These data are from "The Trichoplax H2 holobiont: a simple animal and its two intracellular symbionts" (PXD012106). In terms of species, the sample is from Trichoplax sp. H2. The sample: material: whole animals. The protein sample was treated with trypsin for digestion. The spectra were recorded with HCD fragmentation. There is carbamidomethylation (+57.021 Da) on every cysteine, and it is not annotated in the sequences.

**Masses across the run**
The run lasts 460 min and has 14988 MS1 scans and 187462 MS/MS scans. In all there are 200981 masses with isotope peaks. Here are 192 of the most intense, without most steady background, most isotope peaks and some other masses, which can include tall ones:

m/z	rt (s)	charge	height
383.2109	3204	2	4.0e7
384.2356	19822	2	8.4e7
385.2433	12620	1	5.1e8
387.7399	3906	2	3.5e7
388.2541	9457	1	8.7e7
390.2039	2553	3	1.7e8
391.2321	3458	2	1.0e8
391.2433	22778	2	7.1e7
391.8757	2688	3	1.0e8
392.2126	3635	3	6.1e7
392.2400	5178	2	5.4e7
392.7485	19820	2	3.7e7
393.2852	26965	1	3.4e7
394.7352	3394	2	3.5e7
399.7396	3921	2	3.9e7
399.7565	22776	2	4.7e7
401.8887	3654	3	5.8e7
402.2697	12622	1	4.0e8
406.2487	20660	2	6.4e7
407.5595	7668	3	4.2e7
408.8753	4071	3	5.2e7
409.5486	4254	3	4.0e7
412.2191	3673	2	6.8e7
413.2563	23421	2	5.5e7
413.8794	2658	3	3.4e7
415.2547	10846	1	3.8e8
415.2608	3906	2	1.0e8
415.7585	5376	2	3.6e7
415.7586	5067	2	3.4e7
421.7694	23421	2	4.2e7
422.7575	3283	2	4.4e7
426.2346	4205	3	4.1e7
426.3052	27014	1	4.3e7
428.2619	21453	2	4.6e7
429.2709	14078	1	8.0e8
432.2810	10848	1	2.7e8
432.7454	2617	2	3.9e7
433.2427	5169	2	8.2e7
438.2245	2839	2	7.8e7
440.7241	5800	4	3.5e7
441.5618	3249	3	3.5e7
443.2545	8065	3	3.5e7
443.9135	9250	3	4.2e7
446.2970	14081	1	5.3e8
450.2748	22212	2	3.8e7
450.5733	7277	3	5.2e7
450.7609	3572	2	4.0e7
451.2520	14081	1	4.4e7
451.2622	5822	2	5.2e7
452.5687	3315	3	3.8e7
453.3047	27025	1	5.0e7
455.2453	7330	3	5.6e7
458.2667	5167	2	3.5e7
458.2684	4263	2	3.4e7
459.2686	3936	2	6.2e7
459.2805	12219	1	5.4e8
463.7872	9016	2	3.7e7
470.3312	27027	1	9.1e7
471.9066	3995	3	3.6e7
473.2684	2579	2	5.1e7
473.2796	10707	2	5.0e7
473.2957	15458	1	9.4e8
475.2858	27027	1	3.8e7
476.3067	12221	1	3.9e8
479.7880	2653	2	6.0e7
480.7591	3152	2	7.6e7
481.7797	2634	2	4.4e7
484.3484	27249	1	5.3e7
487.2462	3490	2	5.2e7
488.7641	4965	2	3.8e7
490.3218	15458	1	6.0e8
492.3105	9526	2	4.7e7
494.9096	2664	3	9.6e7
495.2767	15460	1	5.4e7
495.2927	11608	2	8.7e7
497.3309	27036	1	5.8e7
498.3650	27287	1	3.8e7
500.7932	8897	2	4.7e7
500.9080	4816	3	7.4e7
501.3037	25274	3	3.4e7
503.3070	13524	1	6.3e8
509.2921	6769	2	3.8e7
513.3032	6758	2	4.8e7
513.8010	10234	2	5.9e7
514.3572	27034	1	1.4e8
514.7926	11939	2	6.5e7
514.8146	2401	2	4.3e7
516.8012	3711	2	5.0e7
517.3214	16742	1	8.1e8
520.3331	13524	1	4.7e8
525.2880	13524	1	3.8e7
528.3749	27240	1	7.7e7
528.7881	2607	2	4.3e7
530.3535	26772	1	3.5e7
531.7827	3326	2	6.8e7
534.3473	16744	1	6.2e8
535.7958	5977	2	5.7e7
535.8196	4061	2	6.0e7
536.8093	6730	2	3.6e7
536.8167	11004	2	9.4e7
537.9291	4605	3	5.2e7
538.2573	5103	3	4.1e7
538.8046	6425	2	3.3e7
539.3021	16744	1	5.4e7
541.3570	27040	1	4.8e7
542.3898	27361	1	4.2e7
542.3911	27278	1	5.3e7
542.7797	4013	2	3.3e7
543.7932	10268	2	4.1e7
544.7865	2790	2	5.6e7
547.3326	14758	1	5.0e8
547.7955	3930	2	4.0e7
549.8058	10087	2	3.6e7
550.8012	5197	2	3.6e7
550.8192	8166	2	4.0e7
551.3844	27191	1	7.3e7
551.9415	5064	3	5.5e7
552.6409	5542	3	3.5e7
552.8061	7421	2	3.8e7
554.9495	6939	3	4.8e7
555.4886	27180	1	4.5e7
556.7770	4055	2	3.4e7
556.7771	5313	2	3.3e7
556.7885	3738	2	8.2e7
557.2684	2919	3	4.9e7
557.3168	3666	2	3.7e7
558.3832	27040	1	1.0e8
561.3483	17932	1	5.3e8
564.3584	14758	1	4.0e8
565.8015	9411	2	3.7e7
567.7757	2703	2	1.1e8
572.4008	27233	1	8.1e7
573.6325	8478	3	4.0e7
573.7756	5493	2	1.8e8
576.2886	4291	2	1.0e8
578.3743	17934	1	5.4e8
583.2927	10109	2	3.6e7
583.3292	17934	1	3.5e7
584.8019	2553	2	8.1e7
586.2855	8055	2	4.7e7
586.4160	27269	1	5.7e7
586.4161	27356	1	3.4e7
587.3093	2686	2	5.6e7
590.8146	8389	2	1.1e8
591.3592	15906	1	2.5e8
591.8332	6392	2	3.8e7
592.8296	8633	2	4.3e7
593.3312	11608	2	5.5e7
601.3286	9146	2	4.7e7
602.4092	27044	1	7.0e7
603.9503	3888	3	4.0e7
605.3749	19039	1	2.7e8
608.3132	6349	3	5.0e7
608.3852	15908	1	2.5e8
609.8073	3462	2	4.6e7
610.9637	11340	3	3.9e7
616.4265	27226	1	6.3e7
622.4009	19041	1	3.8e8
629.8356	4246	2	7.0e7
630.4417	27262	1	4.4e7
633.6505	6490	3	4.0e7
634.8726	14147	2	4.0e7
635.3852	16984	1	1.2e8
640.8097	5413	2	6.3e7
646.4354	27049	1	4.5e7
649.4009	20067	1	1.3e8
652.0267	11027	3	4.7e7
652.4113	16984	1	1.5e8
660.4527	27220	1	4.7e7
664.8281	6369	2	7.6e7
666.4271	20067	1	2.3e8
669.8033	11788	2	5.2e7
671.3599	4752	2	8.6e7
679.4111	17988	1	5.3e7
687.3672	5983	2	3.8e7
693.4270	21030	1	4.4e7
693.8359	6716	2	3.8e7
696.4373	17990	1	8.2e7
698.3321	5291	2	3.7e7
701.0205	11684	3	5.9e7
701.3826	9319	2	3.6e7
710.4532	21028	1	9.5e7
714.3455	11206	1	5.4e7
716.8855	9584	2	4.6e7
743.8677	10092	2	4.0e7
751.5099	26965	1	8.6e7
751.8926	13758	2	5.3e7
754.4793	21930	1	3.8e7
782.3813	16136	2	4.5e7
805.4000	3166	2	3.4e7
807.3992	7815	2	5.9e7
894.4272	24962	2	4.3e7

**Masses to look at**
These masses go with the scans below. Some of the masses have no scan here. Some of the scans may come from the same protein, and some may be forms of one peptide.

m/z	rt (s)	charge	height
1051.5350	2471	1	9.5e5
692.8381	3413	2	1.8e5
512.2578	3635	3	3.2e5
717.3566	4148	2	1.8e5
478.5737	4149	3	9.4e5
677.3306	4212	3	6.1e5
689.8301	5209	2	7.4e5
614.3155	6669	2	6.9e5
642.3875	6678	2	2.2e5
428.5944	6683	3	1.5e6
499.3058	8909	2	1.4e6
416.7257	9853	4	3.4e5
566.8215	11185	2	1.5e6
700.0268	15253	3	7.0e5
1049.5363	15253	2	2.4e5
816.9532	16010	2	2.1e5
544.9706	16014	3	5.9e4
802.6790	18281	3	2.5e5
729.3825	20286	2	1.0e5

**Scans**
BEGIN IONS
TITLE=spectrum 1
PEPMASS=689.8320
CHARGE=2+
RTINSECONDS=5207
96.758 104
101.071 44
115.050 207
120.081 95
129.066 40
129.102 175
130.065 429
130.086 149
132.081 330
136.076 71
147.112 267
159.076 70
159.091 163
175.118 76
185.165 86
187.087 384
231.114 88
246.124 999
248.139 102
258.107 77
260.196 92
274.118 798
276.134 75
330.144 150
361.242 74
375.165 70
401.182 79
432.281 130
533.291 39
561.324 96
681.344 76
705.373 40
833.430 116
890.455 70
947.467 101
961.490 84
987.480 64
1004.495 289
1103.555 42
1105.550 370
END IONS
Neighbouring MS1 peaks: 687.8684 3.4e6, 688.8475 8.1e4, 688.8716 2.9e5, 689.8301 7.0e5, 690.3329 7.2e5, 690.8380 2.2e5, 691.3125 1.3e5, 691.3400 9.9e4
Ions assigned: y1 +K at 147.112, y2 +I at 260.196, y3 +T at 361.242, y4 +A at 432.281, y5 +E at 561.324, y8 +SNA at 833.430, y9 +N at 947.467, y10 +G at 1004.495, y11 +T at 1105.550, b2 +SW at 274.118, b3 +T at 375.165, y1-18 at 129.102, y1-17 at 130.086, y10-17 at 987.480, a2 at 246.124, int TG at 159.076, immonium W at 159.091
Hits: {"SWTGNSNAEATIK": "99%"}
Further peaks fit a co-eluting peptide: QFAAANATAGTVEK (2+, m/z 689.85): b2 at 276.134, y5 at 533.291, y7 at 705.373, y9 at 890.455, y10 at 961.490

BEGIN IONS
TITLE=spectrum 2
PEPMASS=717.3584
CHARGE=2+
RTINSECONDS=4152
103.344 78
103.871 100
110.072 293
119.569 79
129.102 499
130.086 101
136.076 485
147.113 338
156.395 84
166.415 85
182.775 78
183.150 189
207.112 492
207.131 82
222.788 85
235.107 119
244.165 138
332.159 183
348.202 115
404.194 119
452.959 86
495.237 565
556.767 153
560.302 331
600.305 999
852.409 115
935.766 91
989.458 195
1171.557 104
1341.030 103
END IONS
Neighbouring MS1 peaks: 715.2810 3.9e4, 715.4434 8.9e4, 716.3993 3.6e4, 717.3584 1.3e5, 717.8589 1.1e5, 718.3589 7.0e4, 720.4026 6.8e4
Ions assigned: y1 +K at 147.113, y5 at 560.302, y7 +EY at 852.409, y8 +H at 989.458, y8^2 at 495.237, y10^2 +PI at 600.305, b2 +AY at 235.107, b3 +P at 332.159, y1-18 at 129.102, y1-17 at 130.086, a2 at 207.112, int PIH at 348.202, immonium H at 110.072, immonium Y at 136.076
Hits: {"AYPIHEYPTNTK": "99%"}

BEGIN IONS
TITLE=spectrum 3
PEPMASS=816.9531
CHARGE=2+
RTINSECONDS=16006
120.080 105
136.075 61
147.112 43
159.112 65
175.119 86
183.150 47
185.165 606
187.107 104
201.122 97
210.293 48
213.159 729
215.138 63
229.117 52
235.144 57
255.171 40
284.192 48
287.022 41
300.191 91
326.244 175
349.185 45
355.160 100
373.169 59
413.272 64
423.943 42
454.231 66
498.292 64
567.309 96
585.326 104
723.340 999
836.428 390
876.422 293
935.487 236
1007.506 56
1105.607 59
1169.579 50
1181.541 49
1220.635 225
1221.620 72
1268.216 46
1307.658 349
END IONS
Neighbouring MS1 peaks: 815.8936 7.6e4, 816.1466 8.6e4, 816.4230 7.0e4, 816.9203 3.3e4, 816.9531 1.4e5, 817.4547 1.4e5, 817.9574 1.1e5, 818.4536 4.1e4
Ions assigned: y1 +R at 175.119, y3 +SS at 349.185, y6 +PNY at 723.340, y7 +I at 836.428, y8 +V at 935.487, y10 +GL at 1105.607, y11 +N(+0.98) at 1220.635, y12 +S at 1307.658, b2 +LV at 213.159, b3 +I at 326.244, b4 +S at 413.272, b6 +N(+0.98)G at 585.326, b6-18 at 567.309, a2 at 185.165, int IS at 201.122, int VIS at 300.191, int ISN(+0.98)G at 373.169, immonium Y at 136.075
Hits: {"LVISN(+0.98)GLVIPNYSSR": "99%"}

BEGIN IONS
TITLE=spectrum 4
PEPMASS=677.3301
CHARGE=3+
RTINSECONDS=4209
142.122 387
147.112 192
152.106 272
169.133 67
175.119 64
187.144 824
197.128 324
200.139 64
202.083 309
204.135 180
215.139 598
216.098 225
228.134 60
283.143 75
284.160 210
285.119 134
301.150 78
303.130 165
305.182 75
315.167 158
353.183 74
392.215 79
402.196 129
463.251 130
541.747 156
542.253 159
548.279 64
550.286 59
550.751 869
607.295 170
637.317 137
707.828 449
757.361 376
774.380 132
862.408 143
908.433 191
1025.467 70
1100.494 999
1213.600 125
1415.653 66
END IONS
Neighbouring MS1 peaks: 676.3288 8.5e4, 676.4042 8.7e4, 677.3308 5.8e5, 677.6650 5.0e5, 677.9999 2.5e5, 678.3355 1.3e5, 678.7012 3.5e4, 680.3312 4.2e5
Ions assigned: y1 +K at 147.112, y2 +G at 204.135, y3 +T at 305.182, y4 +S at 392.215, y5 +A at 463.251, y6 +S at 550.286, y7 +S at 637.317, y8 +H at 774.380, y11 +PND at 1100.494, y11^2 at 550.751, y12 +L at 1213.600, y12^2 at 607.295, y14^2 +SN at 707.828, y15^2 +V at 757.361, y18^2 +SSQ at 908.433, b2 +LT at 215.139, y11-18^2 at 541.747, b2-18 at 197.128, b3-18 at 284.160, a2 at 187.144, int QV-28 at 200.139, int SN at 202.083, int SQ at 216.098, int QV at 228.134, int VSN-18 at 283.143, int SSQ-18 at 285.119, int VSN at 301.150, int SSQ at 303.130, int SQV at 315.167, int SSQV at 402.196, y11-18^2 M+1 at 542.253
Hits: {"LTSSQVSNLPNDHSSASTGK": "99%"}

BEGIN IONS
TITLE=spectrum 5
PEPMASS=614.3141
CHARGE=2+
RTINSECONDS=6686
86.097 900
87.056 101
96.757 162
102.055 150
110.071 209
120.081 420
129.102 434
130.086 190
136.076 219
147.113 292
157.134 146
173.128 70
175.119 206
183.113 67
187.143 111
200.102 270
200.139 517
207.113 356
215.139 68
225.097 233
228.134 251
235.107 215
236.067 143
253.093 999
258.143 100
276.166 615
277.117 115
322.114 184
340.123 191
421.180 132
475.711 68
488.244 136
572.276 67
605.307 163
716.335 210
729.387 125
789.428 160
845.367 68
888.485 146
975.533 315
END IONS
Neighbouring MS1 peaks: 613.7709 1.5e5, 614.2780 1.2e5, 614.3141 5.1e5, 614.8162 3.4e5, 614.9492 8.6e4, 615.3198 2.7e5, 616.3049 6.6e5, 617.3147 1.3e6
Ions assigned: y1 +K at 147.113, y7 at 789.428, y9 +SV at 975.533, b2 +DH at 253.093, b3 +S at 340.123, y1-18 at 129.102, y1-17 at 130.086, y2-18 at 258.143, b3-18 at 322.114, b4-18 at 421.180, a2 at 225.097, parent-18^2 at 605.307, immonium L/I at 86.097, immonium E at 102.055, immonium H at 110.071
Hits: {"DHSVIESALEK": "90%"}

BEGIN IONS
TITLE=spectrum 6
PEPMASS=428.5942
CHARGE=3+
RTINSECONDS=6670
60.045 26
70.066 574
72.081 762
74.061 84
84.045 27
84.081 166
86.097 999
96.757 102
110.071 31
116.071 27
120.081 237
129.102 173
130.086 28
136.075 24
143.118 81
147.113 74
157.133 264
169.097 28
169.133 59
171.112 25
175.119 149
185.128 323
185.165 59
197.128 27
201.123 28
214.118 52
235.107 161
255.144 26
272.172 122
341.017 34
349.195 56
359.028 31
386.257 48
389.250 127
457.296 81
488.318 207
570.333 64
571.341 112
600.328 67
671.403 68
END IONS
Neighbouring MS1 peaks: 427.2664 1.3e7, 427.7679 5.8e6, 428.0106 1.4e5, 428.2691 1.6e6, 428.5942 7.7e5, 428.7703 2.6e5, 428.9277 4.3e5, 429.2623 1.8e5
Ions assigned: y1 +R at 175.119, y3 +IT at 389.250, y4 +V at 488.318, b6 at 600.328, b7^2 +P at 349.195, a1 at 74.061, int AP at 169.097, int PV-28 at 169.133, int PV at 197.128, immonium P at 70.066, immonium V at 72.081, immonium E-18 at 84.045, immonium K-17 at 84.081, immonium L/I at 86.097
Hits: {"TGKIEAPVVITR": "90%"}

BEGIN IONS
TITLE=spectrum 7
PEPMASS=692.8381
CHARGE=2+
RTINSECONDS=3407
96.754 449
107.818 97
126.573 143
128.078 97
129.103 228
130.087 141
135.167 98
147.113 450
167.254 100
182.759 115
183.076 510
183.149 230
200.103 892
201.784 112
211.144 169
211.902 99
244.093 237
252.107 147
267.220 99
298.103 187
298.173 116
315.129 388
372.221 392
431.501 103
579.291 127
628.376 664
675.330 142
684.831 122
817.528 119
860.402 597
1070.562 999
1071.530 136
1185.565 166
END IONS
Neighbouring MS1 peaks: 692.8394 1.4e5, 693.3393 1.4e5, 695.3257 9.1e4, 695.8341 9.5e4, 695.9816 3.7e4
Ions assigned: y1 +K at 147.113, y10 at 1185.565, b3 +AGA at 200.103, b4 +D at 315.129, y1-18 at 129.103, y1-17 at 130.087, int GAD at 244.093
Hits: {"AGADVFKEFSEGK": "45%", "other": "55%"}

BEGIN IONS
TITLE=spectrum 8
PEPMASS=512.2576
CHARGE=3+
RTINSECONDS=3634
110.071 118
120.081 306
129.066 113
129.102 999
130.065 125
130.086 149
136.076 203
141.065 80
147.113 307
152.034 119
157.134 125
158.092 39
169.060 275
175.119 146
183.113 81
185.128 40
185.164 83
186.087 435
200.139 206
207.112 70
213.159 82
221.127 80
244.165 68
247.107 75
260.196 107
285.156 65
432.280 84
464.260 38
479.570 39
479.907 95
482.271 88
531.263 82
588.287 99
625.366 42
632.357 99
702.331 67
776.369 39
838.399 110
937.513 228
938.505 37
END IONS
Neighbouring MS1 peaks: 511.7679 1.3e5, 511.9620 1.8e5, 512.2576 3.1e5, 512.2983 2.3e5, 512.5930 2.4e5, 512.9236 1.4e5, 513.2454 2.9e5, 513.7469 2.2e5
Relative to scan 1, the neutral mass is about 156.10 Da heavier. The peaks in common include scan 1's y1, y2 and y4. Shifted by that mass: that scan's b3 to 531.263 (b4 here).
Ions assigned: y1 +K at 147.113, y2 +I at 260.196, y4 +AT at 432.280, y6 +AE at 632.357, b4 at 531.263, b5 +G at 588.287, b6 +N at 702.331, y1-18 at 129.102, y1-17 at 130.086
Hits: {"RSWTGNSNAEATIK": "99%"}

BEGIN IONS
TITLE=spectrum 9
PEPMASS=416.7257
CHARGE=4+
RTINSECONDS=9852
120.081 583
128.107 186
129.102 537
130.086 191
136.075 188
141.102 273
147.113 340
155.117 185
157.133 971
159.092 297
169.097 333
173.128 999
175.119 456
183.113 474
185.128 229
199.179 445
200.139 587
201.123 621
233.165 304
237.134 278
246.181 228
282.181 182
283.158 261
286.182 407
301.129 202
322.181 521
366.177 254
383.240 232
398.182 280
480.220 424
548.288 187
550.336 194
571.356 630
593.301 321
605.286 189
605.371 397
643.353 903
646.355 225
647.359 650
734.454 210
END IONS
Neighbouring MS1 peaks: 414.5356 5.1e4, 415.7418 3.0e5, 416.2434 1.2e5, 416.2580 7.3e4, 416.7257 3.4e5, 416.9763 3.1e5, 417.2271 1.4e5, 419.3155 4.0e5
Ions assigned: y1 +K at 147.113, y2 +V at 246.181, y3 +H at 383.240, y5 +PY at 643.353, y5^2 at 322.181, b3 +DIH at 366.177, b4 +N at 480.220, b5 +L at 593.301, y1-18 at 129.102, y1-17 at 130.086, a2 at 201.123, int PYH at 398.182, immonium Y at 136.075
Hits: {"DIHNLEVTVPYHVK": "99%"}

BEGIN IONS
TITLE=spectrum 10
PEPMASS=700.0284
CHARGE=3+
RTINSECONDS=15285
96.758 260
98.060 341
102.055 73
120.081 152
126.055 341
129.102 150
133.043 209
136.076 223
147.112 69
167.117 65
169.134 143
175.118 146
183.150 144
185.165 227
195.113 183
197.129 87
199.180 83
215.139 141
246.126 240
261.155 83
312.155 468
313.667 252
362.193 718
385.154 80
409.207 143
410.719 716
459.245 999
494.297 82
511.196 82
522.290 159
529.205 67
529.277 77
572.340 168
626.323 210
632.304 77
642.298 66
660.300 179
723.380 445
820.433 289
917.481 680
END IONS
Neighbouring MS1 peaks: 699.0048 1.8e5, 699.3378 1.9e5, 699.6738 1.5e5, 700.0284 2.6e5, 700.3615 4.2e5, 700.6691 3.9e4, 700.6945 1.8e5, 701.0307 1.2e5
Ions assigned: y1 +R at 175.118, y4 +PQE at 529.277, y5 +P at 626.323, y5^2 at 313.667, y6 +P at 723.380, y6^2 at 362.193, y7 +P at 820.433, y7^2 at 410.719, y8 +P at 917.481, y8^2 at 459.245, b6 at 660.300, b3-18 at 385.154, b5-18 at 529.205, b6-18 at 642.298, a1 at 102.055, a2 at 215.139, a6 at 632.304, int PP-28 at 167.117, int PV-28 at 169.134, int PP at 195.113, int PV at 197.129, int PVD at 312.155, int PVDP at 409.207, int PVDPL at 522.290, immonium C(cam) at 133.043
Hits: {"EICSGLPVDPLPPPPPQER": "90%"}

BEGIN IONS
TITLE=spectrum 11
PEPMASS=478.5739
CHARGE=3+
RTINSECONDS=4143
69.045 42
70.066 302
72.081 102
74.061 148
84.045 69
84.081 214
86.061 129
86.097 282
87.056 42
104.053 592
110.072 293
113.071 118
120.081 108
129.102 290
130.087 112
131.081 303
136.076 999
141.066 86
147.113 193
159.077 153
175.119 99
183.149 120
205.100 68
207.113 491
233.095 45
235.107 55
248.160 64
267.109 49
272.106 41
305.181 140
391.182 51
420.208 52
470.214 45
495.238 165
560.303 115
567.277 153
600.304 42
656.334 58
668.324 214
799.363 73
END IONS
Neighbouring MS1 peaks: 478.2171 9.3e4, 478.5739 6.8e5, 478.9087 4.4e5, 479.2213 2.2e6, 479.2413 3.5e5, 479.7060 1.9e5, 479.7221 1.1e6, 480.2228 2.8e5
Same neutral mass as scan 2, at another charge and at about the same time. Shared peaks include that scan's b2, y1, y5, y8^2 and y10^2.
Ions assigned: y1 +K at 147.113, y1^2 at 74.061, y2 +T at 248.160, y5 +PTN at 560.303, y8^2 +HEY at 495.238, y10^2 +PI at 600.304, b2 +AY at 235.107, y1-18 at 129.102, y1-17 at 130.087, a2 at 207.113, int HE at 267.109, immonium P at 70.066, immonium E-18 at 84.045, immonium K-17 at 84.081, immonium L/I at 86.097, immonium N at 87.056, immonium H at 110.072, immonium Y at 136.076
Hits: {"AYPIHEYPTNTK": "90%"}
Further peaks fit a co-eluting peptide: GTMTFDGTK (2+, m/z 479.22): b2 at 159.077, y3 at 305.181, y4 at 420.208, y5 at 567.277, y6 at 668.324, y7 at 799.363

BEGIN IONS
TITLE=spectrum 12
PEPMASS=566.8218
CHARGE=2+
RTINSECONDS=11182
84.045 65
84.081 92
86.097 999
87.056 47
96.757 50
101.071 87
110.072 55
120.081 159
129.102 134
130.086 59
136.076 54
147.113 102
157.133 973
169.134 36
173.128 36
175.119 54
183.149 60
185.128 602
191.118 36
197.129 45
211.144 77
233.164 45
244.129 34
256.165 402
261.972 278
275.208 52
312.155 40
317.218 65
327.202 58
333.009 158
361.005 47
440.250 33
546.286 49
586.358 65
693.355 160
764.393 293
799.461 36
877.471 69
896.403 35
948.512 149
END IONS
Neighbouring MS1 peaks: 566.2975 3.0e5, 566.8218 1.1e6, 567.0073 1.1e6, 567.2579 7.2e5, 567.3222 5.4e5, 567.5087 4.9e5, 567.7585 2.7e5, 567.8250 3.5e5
Ions assigned: y1 +K at 147.113, y3 +AV at 317.218, y5 +ND at 546.286, y6 +F at 693.355, y7 +A at 764.393, y8 +L at 877.471, y9 +A at 948.512, b2 +AI at 185.128, b3 +A at 256.165, y1-18 at 129.102, y1-17 at 130.086, a2 at 157.133, immonium K-17 at 84.081, immonium L/I at 86.097, immonium N at 87.056, immonium F at 120.081
Hits: {"AIALAFNDAVK": "99%"}

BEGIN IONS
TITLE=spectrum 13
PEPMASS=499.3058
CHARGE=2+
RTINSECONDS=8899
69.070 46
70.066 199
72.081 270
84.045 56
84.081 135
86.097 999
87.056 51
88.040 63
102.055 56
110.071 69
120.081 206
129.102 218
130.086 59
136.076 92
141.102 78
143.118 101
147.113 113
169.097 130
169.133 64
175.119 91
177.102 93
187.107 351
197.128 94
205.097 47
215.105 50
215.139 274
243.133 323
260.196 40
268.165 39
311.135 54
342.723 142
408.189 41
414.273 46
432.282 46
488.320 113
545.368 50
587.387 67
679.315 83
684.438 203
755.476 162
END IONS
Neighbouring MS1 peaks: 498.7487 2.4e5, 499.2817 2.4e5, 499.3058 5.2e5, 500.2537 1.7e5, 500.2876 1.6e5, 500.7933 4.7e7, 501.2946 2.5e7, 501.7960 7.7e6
Ions assigned: y1 +R at 175.119, y4 +VIT at 488.320, y5 +V at 587.387, y6 +P at 684.438, y6^2 at 342.723, y7 +A at 755.476, b2 +IE at 243.133, a2 at 215.139, int AP-28 at 141.102, int AP at 169.097, int PV-28 at 169.133, int PV at 197.128, int APV at 268.165, immonium P at 70.066, immonium V at 72.081, immonium E-18 at 84.045, immonium L/I at 86.097, immonium E at 102.055
Hits: {"IEAPVVITR": "99%"}

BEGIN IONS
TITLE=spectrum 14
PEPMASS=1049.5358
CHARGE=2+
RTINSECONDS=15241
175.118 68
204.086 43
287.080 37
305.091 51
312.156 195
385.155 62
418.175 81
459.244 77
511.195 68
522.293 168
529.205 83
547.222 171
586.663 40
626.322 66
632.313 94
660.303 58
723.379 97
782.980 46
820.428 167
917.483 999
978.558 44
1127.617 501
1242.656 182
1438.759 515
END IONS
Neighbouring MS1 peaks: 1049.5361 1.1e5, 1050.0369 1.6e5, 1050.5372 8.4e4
The same neutral mass as scan 10, at another charge. The peaks in common include scan 10's b6, y1, y5, y6, y7 and y8.
Ions assigned: y1 +R at 175.118, y5 at 626.322, y6 +P at 723.379, y7 +P at 820.428, y8 +P at 917.483, y10 +PL at 1127.617, y11 +D at 1242.656, y13 +PV at 1438.759, b5 at 547.222, b6 +L at 660.303, b3-18 at 385.155, b5-18 at 529.205, int CSG-18 at 287.080, int CSG at 305.091, int PVD at 312.156, int ICSG at 418.175, int PVDPL at 522.293
Hits: {"EICSGLPVDPLPPPPPQER": "99%"}

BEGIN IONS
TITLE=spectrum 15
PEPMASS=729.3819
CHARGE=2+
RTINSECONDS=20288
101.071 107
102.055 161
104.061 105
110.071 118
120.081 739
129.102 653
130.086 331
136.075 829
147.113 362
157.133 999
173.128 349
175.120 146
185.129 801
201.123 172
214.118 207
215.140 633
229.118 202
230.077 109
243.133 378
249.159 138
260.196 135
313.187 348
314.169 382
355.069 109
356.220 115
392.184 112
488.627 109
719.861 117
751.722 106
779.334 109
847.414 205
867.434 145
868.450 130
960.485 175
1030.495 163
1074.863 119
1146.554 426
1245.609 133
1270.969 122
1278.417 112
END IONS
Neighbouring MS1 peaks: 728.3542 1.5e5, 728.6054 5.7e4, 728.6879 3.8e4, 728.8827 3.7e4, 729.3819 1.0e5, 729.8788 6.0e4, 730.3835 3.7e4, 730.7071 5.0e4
Ions assigned: none
Hits: not identified

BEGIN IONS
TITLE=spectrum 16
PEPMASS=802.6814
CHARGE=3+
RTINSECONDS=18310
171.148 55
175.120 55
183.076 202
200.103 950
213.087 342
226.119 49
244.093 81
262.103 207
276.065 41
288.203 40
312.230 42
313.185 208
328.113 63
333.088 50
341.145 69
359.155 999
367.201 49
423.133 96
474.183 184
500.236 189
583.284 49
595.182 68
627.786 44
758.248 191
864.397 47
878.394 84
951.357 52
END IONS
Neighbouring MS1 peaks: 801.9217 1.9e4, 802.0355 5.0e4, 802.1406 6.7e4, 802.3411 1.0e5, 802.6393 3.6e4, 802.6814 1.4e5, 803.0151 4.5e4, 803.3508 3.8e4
Ions assigned: none
Hits: unknown

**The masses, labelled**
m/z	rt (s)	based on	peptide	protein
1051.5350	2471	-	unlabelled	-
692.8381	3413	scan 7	AGADVFKEFSEGK (only a guess)	Urocanate hydratase (B3S0X0), if the peptide is right
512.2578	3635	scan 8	RSWTGNSNAEATIK	Urocanate hydratase (B3S0X0)
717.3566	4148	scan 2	AYPIHEYPTNTK	Urocanate hydratase (B3S0X0)
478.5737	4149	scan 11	AYPIHEYPTNTK	Urocanate hydratase (B3S0X0)
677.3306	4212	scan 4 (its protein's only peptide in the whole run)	LTSSQVSNLPNDHSSASTGK	non-specific serine/threonine protein kinase (B3RUX7) (rests on one peptide)
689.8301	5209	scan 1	SWTGNSNAEATIK	Urocanate hydratase (B3S0X0)
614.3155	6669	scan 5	DHSVIESALEK	Urocanate hydratase (B3S0X0)
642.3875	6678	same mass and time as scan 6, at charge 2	TGKIEAPVVITR	Urocanate hydratase (B3S0X0)
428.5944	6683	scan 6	TGKIEAPVVITR	Urocanate hydratase (B3S0X0)
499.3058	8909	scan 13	IEAPVVITR	Urocanate hydratase (B3S0X0)
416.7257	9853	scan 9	DIHNLEVTVPYHVK	Urocanate hydratase (B3S0X0)
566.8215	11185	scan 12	AIALAFNDAVK	Urocanate hydratase (B3S0X0)
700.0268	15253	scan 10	EICSGLPVDPLPPPPPQER	Urocanate hydratase (B3S0X0)
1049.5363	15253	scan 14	EICSGLPVDPLPPPPPQER	Urocanate hydratase (B3S0X0)
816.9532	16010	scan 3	LVISN(+0.98)GLVIPNYSSR	Urocanate hydratase (B3S0X0)
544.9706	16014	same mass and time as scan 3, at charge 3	LVISN(+0.98)GLVIPNYSSR	Urocanate hydratase (B3S0X0)
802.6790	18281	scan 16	unlabelled	-
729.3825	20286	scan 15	unlabelled	-

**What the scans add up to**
- Scans 1, 2, 3, 5, 6, 8, 9, 10, 11, 12, 13 and 14: 10 peptides of Urocanate hydratase (TRIADDRAFT_36098, B3S0X0, Trichoplax adhaerens). These scans cover residues 6-24, 89-100, 176-190, 522-544, 635-648 and 653-677 of its 681 residues. Scan 7 may belong here too.